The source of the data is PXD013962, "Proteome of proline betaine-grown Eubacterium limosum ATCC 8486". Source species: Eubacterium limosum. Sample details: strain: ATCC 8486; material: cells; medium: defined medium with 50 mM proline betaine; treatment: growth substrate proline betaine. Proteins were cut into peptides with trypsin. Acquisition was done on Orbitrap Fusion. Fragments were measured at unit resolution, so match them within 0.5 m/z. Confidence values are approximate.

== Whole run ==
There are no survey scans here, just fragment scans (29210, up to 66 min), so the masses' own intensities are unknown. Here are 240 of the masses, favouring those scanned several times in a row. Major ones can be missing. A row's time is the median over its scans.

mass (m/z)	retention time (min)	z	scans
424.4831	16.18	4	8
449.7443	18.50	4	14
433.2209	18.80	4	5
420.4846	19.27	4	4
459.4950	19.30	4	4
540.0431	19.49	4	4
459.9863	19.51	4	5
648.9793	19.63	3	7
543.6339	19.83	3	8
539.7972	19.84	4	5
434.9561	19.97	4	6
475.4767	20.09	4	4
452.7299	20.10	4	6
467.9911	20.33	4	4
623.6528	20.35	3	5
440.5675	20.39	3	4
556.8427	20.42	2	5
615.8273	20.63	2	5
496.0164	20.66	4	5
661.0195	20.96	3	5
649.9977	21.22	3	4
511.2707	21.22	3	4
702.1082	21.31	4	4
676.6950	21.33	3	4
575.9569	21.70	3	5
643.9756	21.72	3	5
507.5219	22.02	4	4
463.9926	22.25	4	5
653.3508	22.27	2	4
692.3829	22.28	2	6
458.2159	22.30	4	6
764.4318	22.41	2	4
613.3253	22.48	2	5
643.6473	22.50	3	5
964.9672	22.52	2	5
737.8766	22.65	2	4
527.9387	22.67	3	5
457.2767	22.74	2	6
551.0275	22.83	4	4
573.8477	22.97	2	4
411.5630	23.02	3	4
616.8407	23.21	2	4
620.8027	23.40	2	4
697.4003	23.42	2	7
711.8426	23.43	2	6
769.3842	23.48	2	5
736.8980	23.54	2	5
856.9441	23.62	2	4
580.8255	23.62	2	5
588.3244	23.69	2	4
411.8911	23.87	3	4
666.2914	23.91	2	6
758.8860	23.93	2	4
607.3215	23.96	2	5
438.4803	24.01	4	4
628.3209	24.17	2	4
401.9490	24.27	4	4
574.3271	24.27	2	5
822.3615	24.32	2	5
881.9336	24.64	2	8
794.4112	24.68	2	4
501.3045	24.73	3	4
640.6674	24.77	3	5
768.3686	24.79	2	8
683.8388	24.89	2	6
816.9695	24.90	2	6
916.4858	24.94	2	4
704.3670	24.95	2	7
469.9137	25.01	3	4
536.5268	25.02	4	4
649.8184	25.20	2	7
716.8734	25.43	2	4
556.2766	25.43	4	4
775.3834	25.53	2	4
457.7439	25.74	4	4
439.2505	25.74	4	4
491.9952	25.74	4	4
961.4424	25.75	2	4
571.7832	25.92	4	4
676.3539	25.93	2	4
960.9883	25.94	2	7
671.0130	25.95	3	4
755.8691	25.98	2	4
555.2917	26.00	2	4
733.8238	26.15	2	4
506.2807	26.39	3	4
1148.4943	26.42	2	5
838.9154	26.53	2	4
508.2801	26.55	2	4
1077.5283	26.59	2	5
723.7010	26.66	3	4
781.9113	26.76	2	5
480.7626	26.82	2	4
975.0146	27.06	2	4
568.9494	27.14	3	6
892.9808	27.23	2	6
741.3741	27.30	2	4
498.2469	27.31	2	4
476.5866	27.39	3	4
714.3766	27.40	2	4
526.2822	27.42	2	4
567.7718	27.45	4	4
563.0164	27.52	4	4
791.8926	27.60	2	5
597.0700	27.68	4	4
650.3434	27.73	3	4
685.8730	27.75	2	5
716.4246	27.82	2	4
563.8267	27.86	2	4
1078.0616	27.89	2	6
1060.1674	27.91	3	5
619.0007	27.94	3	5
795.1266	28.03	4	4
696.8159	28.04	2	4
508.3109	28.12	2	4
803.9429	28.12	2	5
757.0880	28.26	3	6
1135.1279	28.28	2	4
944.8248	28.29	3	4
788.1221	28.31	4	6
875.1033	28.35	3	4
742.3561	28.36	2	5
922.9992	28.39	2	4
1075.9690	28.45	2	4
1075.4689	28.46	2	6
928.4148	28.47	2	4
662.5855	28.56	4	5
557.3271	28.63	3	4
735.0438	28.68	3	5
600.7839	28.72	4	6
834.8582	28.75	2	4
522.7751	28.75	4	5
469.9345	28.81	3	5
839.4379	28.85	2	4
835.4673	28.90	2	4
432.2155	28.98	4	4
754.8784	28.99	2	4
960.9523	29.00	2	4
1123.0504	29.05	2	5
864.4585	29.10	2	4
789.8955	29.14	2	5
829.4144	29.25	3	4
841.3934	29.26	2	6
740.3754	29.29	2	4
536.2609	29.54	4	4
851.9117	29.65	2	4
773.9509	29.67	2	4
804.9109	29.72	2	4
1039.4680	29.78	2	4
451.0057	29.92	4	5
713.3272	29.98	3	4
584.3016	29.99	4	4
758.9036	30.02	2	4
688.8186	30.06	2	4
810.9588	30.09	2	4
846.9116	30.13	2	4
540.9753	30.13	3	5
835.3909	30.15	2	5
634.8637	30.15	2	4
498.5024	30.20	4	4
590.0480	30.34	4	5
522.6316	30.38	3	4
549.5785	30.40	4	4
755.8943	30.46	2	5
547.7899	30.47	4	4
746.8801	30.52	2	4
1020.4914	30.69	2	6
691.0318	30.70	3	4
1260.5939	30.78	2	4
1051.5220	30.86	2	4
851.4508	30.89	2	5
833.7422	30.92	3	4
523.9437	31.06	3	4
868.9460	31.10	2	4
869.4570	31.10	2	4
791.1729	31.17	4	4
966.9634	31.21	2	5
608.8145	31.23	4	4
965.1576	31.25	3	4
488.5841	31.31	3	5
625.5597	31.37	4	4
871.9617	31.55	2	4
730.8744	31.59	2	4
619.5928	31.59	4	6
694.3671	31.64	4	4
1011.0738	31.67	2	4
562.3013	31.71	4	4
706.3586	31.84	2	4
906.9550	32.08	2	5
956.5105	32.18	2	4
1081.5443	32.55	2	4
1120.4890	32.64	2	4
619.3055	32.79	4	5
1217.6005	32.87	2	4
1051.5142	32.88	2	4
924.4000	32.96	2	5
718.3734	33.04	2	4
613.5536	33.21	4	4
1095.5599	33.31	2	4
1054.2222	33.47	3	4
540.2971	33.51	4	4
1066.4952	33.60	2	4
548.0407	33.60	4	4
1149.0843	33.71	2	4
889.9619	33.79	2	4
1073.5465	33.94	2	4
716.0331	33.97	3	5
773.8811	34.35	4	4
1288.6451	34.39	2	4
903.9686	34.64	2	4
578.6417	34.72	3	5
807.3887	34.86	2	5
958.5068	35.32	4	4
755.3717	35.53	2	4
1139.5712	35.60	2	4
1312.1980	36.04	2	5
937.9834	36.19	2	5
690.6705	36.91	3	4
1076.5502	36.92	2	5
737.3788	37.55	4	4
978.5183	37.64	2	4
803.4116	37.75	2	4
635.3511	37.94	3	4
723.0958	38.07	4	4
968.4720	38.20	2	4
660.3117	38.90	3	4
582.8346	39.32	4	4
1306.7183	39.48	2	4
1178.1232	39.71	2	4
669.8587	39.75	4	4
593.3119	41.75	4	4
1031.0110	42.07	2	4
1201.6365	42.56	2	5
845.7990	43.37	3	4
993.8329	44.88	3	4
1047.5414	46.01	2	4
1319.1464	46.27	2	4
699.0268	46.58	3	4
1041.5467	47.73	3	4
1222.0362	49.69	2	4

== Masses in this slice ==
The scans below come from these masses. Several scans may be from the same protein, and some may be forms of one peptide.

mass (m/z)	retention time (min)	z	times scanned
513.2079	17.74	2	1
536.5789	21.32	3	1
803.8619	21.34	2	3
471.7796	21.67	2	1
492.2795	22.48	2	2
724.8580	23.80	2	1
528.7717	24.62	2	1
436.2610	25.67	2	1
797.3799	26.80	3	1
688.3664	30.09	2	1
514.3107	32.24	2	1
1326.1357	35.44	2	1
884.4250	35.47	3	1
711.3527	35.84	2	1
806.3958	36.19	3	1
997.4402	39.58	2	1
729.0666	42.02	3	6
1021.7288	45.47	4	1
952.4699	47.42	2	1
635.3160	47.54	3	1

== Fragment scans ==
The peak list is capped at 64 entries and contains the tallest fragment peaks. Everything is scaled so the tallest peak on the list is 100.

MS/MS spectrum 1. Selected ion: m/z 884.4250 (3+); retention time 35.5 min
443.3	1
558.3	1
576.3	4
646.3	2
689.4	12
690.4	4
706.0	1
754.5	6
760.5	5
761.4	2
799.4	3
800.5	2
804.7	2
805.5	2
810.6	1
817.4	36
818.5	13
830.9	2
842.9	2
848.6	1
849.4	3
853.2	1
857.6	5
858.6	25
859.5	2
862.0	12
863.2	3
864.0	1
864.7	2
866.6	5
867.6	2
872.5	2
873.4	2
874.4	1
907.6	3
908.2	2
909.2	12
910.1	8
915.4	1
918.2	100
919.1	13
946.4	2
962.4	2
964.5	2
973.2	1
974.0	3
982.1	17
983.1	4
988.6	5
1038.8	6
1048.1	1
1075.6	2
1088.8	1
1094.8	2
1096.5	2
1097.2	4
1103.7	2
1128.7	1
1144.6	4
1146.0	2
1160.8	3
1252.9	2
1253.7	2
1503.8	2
Putative peptide: ADLFEIQPETPYTSADLNWQNAK
Match probability: 90%
Lower-ranked matches: nothing close
Peaks accounted for: b5 = 576.3, b6 = 689.4, b6 iso1 = 690.4, y13²⁺ = 754.5, y6 = 760.5, y6 iso1 = 761.4, b7-H2O = 799.4, b7-H2O iso1 = 800.5, b7 = 817.4, b7 iso1 = 818.5, y7 = 873.4, y7 iso1 = 874.4, y16-H2O²⁺ = 909.2, y16²⁺ = 918.2, y17²⁺ = 982.1, y8 = 988.6, y18²⁺ = 1038.8, b19²⁺ = 1096.5, b10 = 1144.6, b20²⁺ = 1160.8

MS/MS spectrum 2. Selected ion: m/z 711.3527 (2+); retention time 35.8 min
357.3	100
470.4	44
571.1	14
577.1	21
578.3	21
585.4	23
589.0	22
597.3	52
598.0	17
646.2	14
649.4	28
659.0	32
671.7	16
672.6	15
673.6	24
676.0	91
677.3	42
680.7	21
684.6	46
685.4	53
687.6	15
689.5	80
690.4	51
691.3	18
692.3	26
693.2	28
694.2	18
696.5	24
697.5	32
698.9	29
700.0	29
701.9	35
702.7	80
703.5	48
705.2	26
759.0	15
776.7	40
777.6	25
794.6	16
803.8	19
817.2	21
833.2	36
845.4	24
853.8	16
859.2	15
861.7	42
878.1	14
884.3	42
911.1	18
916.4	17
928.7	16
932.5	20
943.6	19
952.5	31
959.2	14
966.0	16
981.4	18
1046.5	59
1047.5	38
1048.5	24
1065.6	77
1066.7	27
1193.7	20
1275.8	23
Putative peptide: DLFNSMEDLPIK
Match probability: 99%
Lower-ranked matches: nothing close
Peaks accounted for: y3 = 357.3, y4 = 470.4, y5 = 585.4, y10²⁺ = 597.3, y6-H2O = 696.5, precursor-H2O²⁺ = 702.7, y7 = 845.4, y8 = 932.5, b8 = 952.5, y9 = 1046.5, y9 iso1 = 1047.5, b9 = 1065.6, b9 iso1 = 1066.7, y10 = 1193.7, b11 = 1275.8

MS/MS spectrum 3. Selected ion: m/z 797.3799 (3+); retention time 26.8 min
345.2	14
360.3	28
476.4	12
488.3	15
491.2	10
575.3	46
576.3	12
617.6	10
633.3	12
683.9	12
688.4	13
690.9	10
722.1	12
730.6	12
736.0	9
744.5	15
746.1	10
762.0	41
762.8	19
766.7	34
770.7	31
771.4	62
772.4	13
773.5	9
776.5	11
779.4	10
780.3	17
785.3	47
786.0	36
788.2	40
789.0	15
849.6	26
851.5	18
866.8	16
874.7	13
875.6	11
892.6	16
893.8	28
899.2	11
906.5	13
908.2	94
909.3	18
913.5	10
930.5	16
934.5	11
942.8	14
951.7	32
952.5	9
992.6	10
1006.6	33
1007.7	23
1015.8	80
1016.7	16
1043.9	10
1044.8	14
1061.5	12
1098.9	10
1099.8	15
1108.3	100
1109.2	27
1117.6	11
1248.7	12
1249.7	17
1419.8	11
Putative peptide: HLPQGYDTMLTSDGANLSQGQR isolated at M+1
Match probability: 90%
Lower-ranked matches: nothing close
Peaks accounted for: y3 = 360.3, b4 = 476.4, y4 = 488.3, y5 = 575.3, y5 iso1 = 576.3, y12²⁺ = 617.6, y6 = 688.4, b13²⁺ or y14-H2O²⁺ = 730.6, b15-H2O²⁺ or y7-NH3 = 785.3, b16²⁺ = 851.5, b17-H2O²⁺ = 899.2, b17²⁺ = 908.2, y9-NH3 = 913.5, y9 = 930.5, b18²⁺ = 951.7, b19-H2O²⁺ = 1006.6, b19²⁺ = 1015.8, b20²⁺ = 1043.9, b21²⁺ = 1108.3

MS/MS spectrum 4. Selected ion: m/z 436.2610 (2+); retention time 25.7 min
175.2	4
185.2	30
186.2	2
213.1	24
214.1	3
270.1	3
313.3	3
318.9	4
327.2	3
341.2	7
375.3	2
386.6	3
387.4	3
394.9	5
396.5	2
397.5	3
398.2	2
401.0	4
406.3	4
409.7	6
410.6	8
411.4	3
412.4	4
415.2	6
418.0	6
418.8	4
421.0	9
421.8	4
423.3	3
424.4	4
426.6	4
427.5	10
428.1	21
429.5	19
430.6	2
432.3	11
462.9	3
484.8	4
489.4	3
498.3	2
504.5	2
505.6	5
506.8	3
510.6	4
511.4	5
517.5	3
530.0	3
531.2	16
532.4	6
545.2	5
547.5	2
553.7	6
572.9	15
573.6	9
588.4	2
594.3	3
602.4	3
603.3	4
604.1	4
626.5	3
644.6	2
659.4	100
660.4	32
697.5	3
Putative peptide: VIGAVWAR
Match probability: 99%
Lower-ranked matches: nothing close
Peaks accounted for: y1 = 175.2, a2 = 185.2, b2 = 213.1, b4 = 341.2, y3-NH3 = 415.2, precursor-H2O²⁺ = 427.5, y3 = 432.3, y4 = 531.2, y4 iso1 = 532.4, y5 = 602.4, y6 = 659.4, y6 iso1 = 660.4

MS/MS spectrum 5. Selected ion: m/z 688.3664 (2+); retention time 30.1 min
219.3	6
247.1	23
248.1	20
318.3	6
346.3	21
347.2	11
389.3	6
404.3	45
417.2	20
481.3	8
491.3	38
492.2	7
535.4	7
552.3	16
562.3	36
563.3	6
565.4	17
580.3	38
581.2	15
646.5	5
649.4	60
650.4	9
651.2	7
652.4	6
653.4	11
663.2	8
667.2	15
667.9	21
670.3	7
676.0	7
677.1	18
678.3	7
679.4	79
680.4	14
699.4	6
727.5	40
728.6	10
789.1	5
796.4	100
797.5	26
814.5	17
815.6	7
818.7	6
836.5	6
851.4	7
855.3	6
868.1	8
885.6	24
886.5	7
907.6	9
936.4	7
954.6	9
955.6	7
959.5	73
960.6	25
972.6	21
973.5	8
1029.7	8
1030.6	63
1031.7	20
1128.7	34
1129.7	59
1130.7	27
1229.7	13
Putative peptide: VFVAYFSASGVTK
Match probability: 99%
Lower-ranked matches: nothing close
Peaks accounted for: a2 = 219.3, b2 = 247.1, a3 = 318.3, b3 = 346.3, y3 = 347.2, a4 = 389.3, y4 = 404.3, b4 = 417.2, y5 = 491.3, y5 iso1 = 492.2, a5 = 552.3, y6 = 562.3, y6 iso1 = 563.3, y11²⁺ = 565.4, b5 = 580.3, b5 iso1 = 581.2, y7 = 649.4, y7 iso1 = 650.4, precursor-H2O²⁺ = 679.4, a6 = 699.4, b6 = 727.5, b6 iso1 = 728.6, y8 = 796.4, y8 iso1 = 797.5, b7 = 814.5, b7 iso1 = 815.6, b8 = 885.6, b8 iso1 = 886.5, b9-H2O = 954.6, b9-H2O iso1 = 955.6, y9 = 959.5, y9 iso1 = 960.6, b9 = 972.6, b9 iso1 = 973.5, b10 = 1029.7, y10 = 1030.6, y10 iso1 = 1031.7, b11 = 1128.7, y11 = 1129.7, y11 iso1 = 1130.7, b12 = 1229.7

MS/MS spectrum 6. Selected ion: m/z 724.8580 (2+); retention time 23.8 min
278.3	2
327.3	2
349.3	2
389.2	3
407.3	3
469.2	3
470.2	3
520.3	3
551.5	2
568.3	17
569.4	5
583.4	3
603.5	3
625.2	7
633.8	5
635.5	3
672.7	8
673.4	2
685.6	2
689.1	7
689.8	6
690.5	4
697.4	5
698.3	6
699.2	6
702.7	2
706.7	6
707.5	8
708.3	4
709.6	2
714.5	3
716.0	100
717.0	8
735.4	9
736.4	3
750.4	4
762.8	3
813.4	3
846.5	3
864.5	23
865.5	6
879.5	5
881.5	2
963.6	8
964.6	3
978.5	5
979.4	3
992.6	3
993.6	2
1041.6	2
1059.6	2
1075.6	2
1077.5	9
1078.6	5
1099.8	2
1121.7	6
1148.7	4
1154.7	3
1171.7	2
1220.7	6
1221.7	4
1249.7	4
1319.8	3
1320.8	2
Putative peptide: QATANVESQLEMK
Match probability: 99%
Lower-ranked matches: nothing close
Peaks accounted for: y2 = 278.3, y3-H2O = 389.2, y3 = 407.3, b5-NH3 = 469.2, y4 = 520.3, b6-NH3 = 568.3, b6-NH3 iso1 = 569.4, b7-NH3 = 697.4, b7 = 714.5, precursor-H2O²⁺ = 716.0, y6 = 735.4, y6 iso1 = 736.4, y7-H2O = 846.5, y7 = 864.5, y7 iso1 = 865.5, y8 = 963.6, y8 iso1 = 964.6, y9-H2O = 1059.6, y9 = 1077.5, y9 iso1 = 1078.6, y10 = 1148.7, b11-NH3 = 1154.7, b11 = 1171.7, y11 = 1249.7

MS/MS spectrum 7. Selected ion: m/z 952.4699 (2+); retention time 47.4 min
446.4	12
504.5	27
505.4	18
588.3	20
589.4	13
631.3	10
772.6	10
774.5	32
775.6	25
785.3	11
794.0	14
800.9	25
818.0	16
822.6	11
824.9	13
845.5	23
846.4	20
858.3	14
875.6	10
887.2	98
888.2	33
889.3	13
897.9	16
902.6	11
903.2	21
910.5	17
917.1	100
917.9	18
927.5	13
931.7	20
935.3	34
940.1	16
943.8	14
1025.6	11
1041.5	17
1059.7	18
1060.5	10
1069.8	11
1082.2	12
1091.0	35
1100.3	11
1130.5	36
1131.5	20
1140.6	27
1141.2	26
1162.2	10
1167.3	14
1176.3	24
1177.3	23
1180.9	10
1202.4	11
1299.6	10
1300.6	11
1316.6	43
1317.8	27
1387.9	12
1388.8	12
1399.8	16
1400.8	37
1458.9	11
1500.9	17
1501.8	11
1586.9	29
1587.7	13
Putative peptide: FAANTPGSELAAWAAQWL
Match probability: 99%
Lower-ranked matches: nothing close
Peaks accounted for: y3 = 446.4, y5 = 588.3, a7 = 631.3, y6 = 774.5, y7 = 845.5, b9 = 875.6, precursor-H2O²⁺ = 943.8, b11-H2O = 1041.5, b12 = 1130.5, b12 iso1 = 1131.5, y10-H2O = 1140.6, b13-NH3 = 1299.6, b13-NH3 iso1 = 1300.6, b13 = 1316.6, b13 iso1 = 1317.8, y13 = 1399.8, b15 = 1458.9, y14 = 1500.9, y14 iso1 = 1501.8, b16 = 1586.9, b16 iso1 = 1587.7

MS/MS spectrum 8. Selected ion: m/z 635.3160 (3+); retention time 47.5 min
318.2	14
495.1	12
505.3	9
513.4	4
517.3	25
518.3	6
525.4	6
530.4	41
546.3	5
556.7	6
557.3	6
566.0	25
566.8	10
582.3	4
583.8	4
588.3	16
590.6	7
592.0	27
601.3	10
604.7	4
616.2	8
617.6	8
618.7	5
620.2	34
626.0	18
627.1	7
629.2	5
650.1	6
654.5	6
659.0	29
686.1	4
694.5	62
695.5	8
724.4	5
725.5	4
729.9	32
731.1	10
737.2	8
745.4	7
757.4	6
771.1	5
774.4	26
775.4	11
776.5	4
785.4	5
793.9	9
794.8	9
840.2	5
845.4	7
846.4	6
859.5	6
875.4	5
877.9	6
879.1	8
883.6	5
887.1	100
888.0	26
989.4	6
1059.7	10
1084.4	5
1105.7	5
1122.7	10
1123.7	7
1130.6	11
The same neutral mass as scan 7, at another charge and at about the same time. Shared peaks include scan 7's b9, b12, y5, y6 and y7.
Putative peptide: FAANTPGSELAAWAAQWL
Match probability: 90%
Lower-ranked matches: nothing close
Peaks accounted for: y2 = 318.2, b10²⁺ = 495.1, b5 = 505.3, y4 = 517.3, y4 iso1 = 518.3, b11²⁺ = 530.4, b12²⁺ = 566.0, y5 = 588.3, b13²⁺ = 659.0, b14²⁺ = 694.5, b15²⁺ = 729.9, y6-NH3 = 757.4, y6 = 774.4, y6 iso1 = 775.4, b16²⁺ = 793.9, y7 = 845.4, b9 = 875.4, b17-H2O²⁺ = 877.9, b17²⁺ = 887.1, b11 = 1059.7, b12 = 1130.6

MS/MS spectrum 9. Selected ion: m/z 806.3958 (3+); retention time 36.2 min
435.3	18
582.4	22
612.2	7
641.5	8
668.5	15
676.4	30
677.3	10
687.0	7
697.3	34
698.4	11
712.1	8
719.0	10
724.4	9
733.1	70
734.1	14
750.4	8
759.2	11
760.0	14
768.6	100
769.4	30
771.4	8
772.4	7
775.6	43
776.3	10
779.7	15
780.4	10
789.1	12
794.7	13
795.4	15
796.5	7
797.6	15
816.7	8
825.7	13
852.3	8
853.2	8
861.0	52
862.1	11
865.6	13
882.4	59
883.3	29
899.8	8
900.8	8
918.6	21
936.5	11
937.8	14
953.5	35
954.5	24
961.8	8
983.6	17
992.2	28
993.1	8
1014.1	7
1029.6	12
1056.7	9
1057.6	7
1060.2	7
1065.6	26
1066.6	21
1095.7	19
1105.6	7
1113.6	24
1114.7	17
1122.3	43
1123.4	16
Putative peptide: LNATDEEVHAAAELANADFFIR
Match probability: 99%
Lower-ranked matches: nothing close
Peaks accounted for: y3 = 435.3, y4 = 582.4, b13²⁺ = 676.4, y5 = 697.3, y5 iso1 = 698.4, b14²⁺ = 733.1, y6-H2O = 750.4, b15²⁺ or y6 = 768.6, b16-H2O²⁺ = 816.7, b16²⁺ = 825.7, b17²⁺ = 861.0, y7 = 882.4, y7 iso1 = 883.3, b18²⁺ = 918.6, y8-NH3 = 936.5, y8 = 953.5, y8 iso1 = 954.5, b19²⁺ = 992.2, b20-H2O²⁺ = 1056.7, y19²⁺ = 1060.2, b20²⁺ = 1065.6, y9 = 1066.6, y20²⁺ = 1095.7, b21²⁺ = 1122.3

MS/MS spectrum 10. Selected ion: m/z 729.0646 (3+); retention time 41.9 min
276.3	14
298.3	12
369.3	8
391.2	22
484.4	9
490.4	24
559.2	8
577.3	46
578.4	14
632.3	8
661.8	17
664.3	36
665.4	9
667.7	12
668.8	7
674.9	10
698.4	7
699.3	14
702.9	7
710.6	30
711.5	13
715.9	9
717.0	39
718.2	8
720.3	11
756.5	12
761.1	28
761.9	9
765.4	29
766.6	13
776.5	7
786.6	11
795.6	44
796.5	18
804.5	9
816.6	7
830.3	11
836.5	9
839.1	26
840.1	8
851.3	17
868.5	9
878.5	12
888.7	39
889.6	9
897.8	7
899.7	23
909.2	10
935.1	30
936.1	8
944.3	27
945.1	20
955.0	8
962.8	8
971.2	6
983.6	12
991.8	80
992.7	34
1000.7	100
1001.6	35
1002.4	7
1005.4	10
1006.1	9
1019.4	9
Putative peptide: AILADPAILILDEATSSVDTR isolated at M+1
Match probability: 95%
Lower-ranked matches: AILADAPILILDEATSSVDTR isolated at M+1 (confidence 5%)
The fragments do not clearly separate these candidates.
Peaks accounted for under the best match: y2 = 276.3, b3 = 298.3, b4 = 369.3, y3 = 391.2, b5 = 484.4, y4 = 490.4, y5-H2O = 559.2, y5 = 577.3, y5 iso1 = 578.4, y6 = 664.3, y6 iso1 = 665.4, b13²⁺ = 674.9, y13²⁺ or b14²⁺ = 710.6, b15²⁺ = 761.1, y7 or b8 = 765.4, b16-H2O²⁺ = 795.6, b16²⁺ = 804.5, y8 = 836.5, b17-H2O²⁺ = 839.1, y16²⁺ = 851.3, b9 = 878.5, b18-H2O²⁺ = 888.7, b18²⁺ = 897.8, y18²⁺ = 944.3, b19²⁺ = 955.0, b10 = 991.8, b10 iso1 = 992.7, y19²⁺ = 1000.7, b20²⁺ = 1005.4

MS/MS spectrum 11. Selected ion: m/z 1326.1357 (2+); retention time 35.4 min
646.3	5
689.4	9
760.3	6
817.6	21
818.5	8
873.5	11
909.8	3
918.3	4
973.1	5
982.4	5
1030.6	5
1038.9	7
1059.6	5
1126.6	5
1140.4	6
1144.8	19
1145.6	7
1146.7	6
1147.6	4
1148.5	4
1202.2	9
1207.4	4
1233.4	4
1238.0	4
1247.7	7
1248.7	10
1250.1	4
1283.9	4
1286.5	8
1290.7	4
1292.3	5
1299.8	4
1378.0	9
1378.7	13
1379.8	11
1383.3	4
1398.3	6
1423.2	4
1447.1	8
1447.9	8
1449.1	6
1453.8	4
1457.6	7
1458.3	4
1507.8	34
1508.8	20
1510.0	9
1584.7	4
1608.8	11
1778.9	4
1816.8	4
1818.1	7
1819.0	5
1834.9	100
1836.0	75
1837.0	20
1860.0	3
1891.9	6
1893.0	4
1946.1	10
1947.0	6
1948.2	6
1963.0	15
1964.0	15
Same neutral mass as scan 1, at another charge and at about the same time. Shared peaks include that scan's b6, b7, b10, y6 and y7.
Putative peptide: ADLFEIQPETPYTSADLNWQNAK
Match probability: 99%
Lower-ranked matches: nothing close
Peaks accounted for: y5 = 646.3, b6 = 689.4, y6 = 760.3, b7 = 817.6, b7 iso1 = 818.5, y7 = 873.5, y9 = 1059.6, b10-H2O = 1126.6, b10 = 1144.8, b10 iso1 = 1145.6, y10 = 1146.7, y10 iso1 = 1147.6, y21²⁺ = 1233.4, y11 = 1247.7, y22²⁺ = 1290.7, y13 = 1507.8, y13 iso1 = 1508.8, y14 = 1608.8, b16 = 1778.9, y16 = 1834.9, y16 iso1 = 1836.0, b17 = 1891.9, b17 iso1 = 1893.0, y17 = 1963.0, y17 iso1 = 1964.0

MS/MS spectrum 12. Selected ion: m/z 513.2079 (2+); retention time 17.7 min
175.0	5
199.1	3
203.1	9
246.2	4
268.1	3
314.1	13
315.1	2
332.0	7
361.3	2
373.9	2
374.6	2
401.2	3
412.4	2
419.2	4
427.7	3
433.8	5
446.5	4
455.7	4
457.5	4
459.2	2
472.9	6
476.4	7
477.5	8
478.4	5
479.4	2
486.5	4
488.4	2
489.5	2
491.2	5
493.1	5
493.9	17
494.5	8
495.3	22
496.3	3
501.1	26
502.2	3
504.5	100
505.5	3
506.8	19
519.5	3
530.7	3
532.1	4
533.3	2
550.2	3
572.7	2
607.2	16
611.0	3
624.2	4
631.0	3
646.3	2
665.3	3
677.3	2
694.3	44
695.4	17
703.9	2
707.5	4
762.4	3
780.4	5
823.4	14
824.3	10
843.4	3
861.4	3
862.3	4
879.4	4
Putative peptide: DSESMDDVK
Match probability: 99%
Lower-ranked matches: nothing close
Peaks accounted for: a2 = 175.0, b2 = 203.1, y2 = 246.2, b3-H2O = 314.1, b3 = 332.0, y3 = 361.3, b4-H2O = 401.2, b4 = 419.2, y4-NH3 = 459.2, y4 = 476.4, precursor-H2O²⁺ = 504.5, b5-H2O = 532.1, b5 = 550.2, y5 = 607.2, b6 = 665.3, y6-NH3 = 677.3, y6 = 694.3, y6 iso1 = 695.4, b7 = 780.4, y7 = 823.4, y7 iso1 = 824.3, b8 = 879.4

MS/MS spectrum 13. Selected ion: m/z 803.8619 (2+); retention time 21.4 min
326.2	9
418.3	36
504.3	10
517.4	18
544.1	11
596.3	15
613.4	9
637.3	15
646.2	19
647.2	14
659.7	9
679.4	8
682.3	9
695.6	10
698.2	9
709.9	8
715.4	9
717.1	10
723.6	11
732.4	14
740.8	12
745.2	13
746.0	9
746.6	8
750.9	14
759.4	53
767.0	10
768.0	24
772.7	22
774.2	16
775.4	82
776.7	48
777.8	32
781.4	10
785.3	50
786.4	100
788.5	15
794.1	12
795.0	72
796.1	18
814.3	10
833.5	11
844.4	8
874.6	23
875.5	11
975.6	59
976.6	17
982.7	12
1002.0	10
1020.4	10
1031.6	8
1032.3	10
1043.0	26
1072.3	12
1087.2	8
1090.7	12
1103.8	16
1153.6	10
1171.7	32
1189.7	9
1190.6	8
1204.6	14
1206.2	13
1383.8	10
Putative peptide: EDASTQTVEEVNER
Match probability: 99%
Lower-ranked matches: nothing close
Peaks accounted for: y3 = 418.3, b5 = 504.3, y4 = 517.4, b7-H2O = 715.4, y6 = 775.4, precursor-H2O²⁺ = 795.0, y7 = 874.6, y7 iso1 = 875.5, y8 = 975.6, y8 iso1 = 976.6, b10 = 1090.7, b11-H2O = 1171.7, b11 = 1189.7, b11 iso1 = 1190.6, y10 = 1204.6

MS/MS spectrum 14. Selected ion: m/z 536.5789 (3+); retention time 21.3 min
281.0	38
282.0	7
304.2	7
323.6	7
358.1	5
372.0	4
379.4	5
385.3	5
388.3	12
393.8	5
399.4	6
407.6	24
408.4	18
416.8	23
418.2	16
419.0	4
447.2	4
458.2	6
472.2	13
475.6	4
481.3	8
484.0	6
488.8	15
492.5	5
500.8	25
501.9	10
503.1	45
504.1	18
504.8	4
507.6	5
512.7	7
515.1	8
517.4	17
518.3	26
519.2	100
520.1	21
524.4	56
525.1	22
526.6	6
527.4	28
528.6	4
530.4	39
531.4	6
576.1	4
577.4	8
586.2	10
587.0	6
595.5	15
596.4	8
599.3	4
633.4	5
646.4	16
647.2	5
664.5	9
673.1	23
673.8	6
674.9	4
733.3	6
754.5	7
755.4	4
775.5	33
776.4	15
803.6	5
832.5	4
Putative peptide: EDASTQTVEEVNER isolated at M+1
Match probability: 99%
Lower-ranked matches: nothing close
Peaks accounted for: y2 = 304.2, y6²⁺ = 388.3, b8²⁺ = 416.8, y3 = 418.2, y3 iso1 = 419.0, b9²⁺ = 481.3, y4 = 517.4, precursor-H2O³⁺ = 530.4, b11²⁺ = 595.5, y5 or y11²⁺ = 646.4, b7 = 733.3, y6 = 775.5, y6 iso1 = 776.4, b8 = 832.5

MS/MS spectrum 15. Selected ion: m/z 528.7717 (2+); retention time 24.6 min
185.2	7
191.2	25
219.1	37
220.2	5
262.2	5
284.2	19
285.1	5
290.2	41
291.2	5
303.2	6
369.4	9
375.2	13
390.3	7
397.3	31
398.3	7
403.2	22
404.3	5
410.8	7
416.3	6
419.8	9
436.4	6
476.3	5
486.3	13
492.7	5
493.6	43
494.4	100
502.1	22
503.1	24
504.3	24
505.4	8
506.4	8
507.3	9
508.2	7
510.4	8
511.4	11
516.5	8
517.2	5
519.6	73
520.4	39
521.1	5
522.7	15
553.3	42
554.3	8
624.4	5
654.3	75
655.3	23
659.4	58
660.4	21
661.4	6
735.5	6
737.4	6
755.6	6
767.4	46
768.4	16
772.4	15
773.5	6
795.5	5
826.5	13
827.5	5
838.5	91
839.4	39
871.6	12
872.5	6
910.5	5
Putative peptide: AFALTYQDK
Match probability: 99%
Lower-ranked matches: nothing close
Peaks accounted for: a2 = 191.2, b2 = 219.1, b3 = 290.2, a4 or y6-H2O²⁺ = 375.2, y3 = 390.3, b4 = 403.2, b4 iso1 = 404.3, y7²⁺ = 419.8, a5 = 476.3, b5-H2O = 486.3, y8²⁺ = 493.6, b5 = 504.3, b5 iso1 = 505.4, precursor-H2O²⁺ = 519.6, y4 = 553.3, y4 iso1 = 554.3, y5 = 654.3, y5 iso1 = 655.3, y6 = 767.4, y6 iso1 = 768.4, b7 = 795.5, y7 = 838.5, y7 iso1 = 839.4, b8 = 910.5

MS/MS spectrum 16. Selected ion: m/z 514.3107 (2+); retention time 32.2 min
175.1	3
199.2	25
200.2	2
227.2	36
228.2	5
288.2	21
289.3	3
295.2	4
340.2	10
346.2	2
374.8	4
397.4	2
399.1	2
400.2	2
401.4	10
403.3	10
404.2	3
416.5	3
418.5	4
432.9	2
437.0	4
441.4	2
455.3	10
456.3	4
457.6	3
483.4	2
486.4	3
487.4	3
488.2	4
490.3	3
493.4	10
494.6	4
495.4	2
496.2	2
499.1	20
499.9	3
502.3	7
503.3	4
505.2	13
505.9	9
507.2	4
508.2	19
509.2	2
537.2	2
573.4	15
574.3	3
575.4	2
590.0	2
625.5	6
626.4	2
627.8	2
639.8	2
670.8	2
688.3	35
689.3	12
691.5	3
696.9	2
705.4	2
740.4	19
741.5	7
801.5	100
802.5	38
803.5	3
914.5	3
Putative peptide: ILIDGIDIR
Match probability: 99%
Lower-ranked matches: nothing close
Peaks accounted for: y1 = 175.1, a2 = 199.2, b2 = 227.2, y2 = 288.2, b3 = 340.2, y7²⁺ = 401.4, y3 = 403.3, y3 iso1 = 404.2, b4 = 455.3, precursor-H2O²⁺ = 505.2, y5 = 573.4, y5 iso1 = 574.3, b6 = 625.5, b6 iso1 = 626.4, y6 = 688.3, y6 iso1 = 689.3, b7 = 740.4, b7 iso1 = 741.5, y7 = 801.5, y7 iso1 = 802.5, y8 = 914.5

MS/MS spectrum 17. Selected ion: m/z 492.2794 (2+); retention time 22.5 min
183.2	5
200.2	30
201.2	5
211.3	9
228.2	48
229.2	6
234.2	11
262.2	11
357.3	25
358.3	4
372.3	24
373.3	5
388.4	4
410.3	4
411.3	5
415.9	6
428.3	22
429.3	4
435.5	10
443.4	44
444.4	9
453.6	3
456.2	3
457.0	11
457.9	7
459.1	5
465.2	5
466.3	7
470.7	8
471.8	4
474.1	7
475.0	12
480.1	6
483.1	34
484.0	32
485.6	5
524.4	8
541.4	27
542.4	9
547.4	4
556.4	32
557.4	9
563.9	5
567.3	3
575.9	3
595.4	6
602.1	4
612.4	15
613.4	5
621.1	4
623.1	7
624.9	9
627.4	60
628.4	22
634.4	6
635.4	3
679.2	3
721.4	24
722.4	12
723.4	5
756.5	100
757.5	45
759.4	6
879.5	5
Putative peptide: NLEALAPGAK
Match probability: 99%
Lower-ranked matches: nothing close
Peaks accounted for: a2 = 200.2, b2-NH3 = 211.3, b2 = 228.2, b3 = 357.3, b3 iso1 = 358.3, y4 = 372.3, y4 iso1 = 373.3, b4-H2O = 410.3, b4-NH3 = 411.3, b4 = 428.3, b4 iso1 = 429.3, y9²⁺ = 435.5, y5 = 443.4, y5 iso1 = 444.4, precursor-H2O²⁺ = 483.1, b5-NH3 = 524.4, b5 = 541.4, b5 iso1 = 542.4, y6 = 556.4, y6 iso1 = 557.4, b6-NH3 = 595.4, b6 = 612.4, b6 iso1 = 613.4, y7 = 627.4, y7 iso1 = 628.4, y8 = 756.5, y8 iso1 = 757.5

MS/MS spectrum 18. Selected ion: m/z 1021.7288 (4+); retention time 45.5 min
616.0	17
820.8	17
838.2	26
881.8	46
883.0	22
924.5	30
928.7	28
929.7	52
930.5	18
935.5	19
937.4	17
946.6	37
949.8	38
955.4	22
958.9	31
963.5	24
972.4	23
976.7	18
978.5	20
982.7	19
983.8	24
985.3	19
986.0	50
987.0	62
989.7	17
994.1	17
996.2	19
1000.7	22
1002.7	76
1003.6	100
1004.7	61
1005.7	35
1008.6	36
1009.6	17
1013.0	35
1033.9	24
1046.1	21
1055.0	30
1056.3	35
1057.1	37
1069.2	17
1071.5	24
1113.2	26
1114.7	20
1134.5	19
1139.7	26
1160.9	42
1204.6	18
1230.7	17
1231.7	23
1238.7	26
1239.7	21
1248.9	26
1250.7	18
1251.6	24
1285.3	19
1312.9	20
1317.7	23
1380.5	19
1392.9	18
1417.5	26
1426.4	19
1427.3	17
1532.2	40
Putative peptide: DEALENFSSSLDDYTGLLSDFSSENN(deam)PMPASFIIQVK isolated at M+2
Match probability: 30%
Lower-ranked matches: DEALENFSSSLDDYTGLLSDFSSEN(deam)NPMPASFIIQVK isolated at M+2 (confidence 30%); DEALENFSSSLDDYTGLLSDFSSENNPMPASFIIQVK isolated at M+3 (confidence 20%); DEALENFSSSLDDYTGLLSDFSSENNPMPASFIIQ(deam)VK isolated at M+2 (confidence 5%); something else (confidence 15%)
Deamidation and a 13C precursor both add about 1 Da.
Peaks accounted for under the best match: y11²⁺ = 616.0, b18²⁺ = 986.0, y9 = 1002.7, y18²⁺ = 1013.0, y19²⁺ = 1056.3, y20²⁺ = 1113.2, b21²⁺ = 1160.9, y11 = 1230.7, b23-H2O²⁺ = 1238.7, y23²⁺ = 1248.9

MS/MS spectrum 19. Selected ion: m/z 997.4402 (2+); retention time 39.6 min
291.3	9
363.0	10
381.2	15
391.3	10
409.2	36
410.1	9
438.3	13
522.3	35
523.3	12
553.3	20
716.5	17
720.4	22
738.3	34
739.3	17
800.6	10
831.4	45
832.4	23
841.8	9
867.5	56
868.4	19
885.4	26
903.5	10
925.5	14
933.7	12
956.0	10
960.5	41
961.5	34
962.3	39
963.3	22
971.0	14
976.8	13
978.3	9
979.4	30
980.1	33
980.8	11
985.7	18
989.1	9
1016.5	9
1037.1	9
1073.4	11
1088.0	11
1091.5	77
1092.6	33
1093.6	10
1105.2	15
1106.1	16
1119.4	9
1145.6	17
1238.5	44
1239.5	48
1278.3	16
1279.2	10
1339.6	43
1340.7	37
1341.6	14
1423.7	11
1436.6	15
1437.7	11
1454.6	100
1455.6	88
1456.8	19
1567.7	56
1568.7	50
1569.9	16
Putative peptide: EPSIIDTFMEDYDFSGK
Match probability: 99%
Lower-ranked matches: nothing close
Peaks accounted for: y3 = 291.3, b4-H2O = 409.2, b4-H2O iso1 = 410.1, y4 = 438.3, b5-H2O = 522.3, b5-H2O iso1 = 523.3, y5 = 553.3, y6 = 716.5, b7-H2O = 738.3, b7-H2O iso1 = 739.3, y7 = 831.4, y7 iso1 = 832.4, b8 = 903.5, y8 = 960.5, b9-H2O = 1016.5, y9 = 1091.5, y9 iso1 = 1092.6, b10-H2O = 1145.6, y10 = 1238.5, y11 = 1339.6, y11 iso1 = 1340.7, b12-H2O = 1423.7, y12-H2O = 1436.6, y12-H2O iso1 = 1437.7, y12 = 1454.6, y12 iso1 = 1455.6, y13 = 1567.7, y13 iso1 = 1568.7

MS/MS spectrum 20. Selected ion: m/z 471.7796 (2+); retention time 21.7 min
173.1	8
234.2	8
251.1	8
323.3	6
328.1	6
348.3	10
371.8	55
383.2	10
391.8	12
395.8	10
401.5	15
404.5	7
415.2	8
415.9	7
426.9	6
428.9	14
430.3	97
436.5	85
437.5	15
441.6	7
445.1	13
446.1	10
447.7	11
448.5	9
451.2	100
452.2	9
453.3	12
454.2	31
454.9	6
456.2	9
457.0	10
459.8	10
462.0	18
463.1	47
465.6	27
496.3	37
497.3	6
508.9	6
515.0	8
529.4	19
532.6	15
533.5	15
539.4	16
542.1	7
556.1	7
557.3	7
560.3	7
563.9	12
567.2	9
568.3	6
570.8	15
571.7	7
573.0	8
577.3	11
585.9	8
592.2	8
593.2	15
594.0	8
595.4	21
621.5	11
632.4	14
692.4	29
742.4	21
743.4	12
Putative peptide: TVFVIAHR
Match probability: 90%
Lower-ranked matches: nothing close
Peaks accounted for: a2 = 173.1, b3 = 348.3, y6²⁺ = 371.8, y3 = 383.2, precursor-H2O²⁺ = 463.1, y4 = 496.3, y4 iso1 = 497.3, b5 = 560.3, y5 = 595.4, y6 = 742.4, y6 iso1 = 743.4

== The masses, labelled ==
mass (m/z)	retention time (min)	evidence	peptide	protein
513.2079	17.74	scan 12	DSESMDDVK	Cell division protein FtsX (A0A6N3D6V9)
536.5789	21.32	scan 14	EDASTQTVEEVNER isolated at M+1	ABC transporter ATP-binding protein (A0ABT5UQV4)
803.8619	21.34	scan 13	EDASTQTVEEVNER	ABC transporter ATP-binding protein (A0ABT5UQV4)
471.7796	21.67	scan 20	TVFVIAHR	Multidrug ABC transporter ATP-binding protein (A0AAC9QRK6)
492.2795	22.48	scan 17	NLEALAPGAK	Flavodoxin (A0AAC9QRJ4)
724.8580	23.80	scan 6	QATANVESQLEMK	Cell division protein FtsX (A0A6N3D6V9)
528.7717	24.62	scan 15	AFALTYQDK	Cell division protein FtsX (A0A6N3D6V9)
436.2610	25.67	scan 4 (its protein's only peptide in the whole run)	VIGAVWAR	N-acetyltransferase (A0AAC9W3W3) (rests on one peptide)
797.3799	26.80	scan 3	HLPQGYDTMLTSDGANLSQGQR isolated at M+1	Multidrug ABC transporter ATP-binding protein (A0AAC9QRK6)
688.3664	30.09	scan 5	VFVAYFSASGVTK	Flavodoxin (A0AAC9QRJ4)
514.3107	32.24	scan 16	ILIDGIDIR	ABC transporter ATP-binding protein (A0ABT5UQV4)
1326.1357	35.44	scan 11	ADLFEIQPETPYTSADLNWQNAK	Flavodoxin (A0AAC9QRJ4)
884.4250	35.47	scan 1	ADLFEIQPETPYTSADLNWQNAK	Flavodoxin (A0AAC9QRJ4)
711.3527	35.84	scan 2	DLFNSMEDLPIK	Multidrug ABC transporter ATP-binding protein (A0AAC9QRK6)
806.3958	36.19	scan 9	LNATDEEVHAAAELANADFFIR	Multidrug ABC transporter ATP-binding protein (A0AAC9QRK6)
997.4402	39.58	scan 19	EPSIIDTFMEDYDFSGK	Flavodoxin (A0AAC9QRJ4)
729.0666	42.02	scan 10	AILADPAILILDEATSSVDTR isolated at M+1	ABC transporter ATP-binding protein (A0ABT5UQV4)
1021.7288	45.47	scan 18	DEALENFSSSLDDYTGLLSDFSSENN(deam)PMPASFIIQVK isolated at M+2 (uncertain)	Cell division protein FtsX (A0A6N3D6V9)
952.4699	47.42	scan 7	FAANTPGSELAAWAAQWL	Flavodoxin (A0AAC9QRJ4)
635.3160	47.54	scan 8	FAANTPGSELAAWAAQWL	Flavodoxin (A0AAC9QRJ4)

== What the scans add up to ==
- Scans 1, 5, 7, 8, 11, 17 and 19: 5 peptides of Flavodoxin (B2M23_01710, A0AAC9QRJ4). These scans cover residues 4-16, 28-50, 90-106, 125-134 and 141-158 of its 158 residues.
- Scans 2, 3, 9 and 20: 4 peptides of Multidrug ABC transporter ATP-binding protein (B2M23_02360, A0AAC9QRK6). These scans cover residues 115-126, 487-530 and 575-582 of its 627 residues.
- Scans 6, 12, 15 and 18: 4 peptides of Cell division protein FtsX (ftsX_2, A0A6N3D6V9). These scans cover residues 54-66 and 100-154 of its 305 residues.
- Scans 10, 13, 14 and 16: 3 peptides of ABC transporter ATP-binding protein (PTZ04_13815, A0ABT5UQV4). These scans cover residues 250-263, 428-436 and 521-541 of its 612 residues.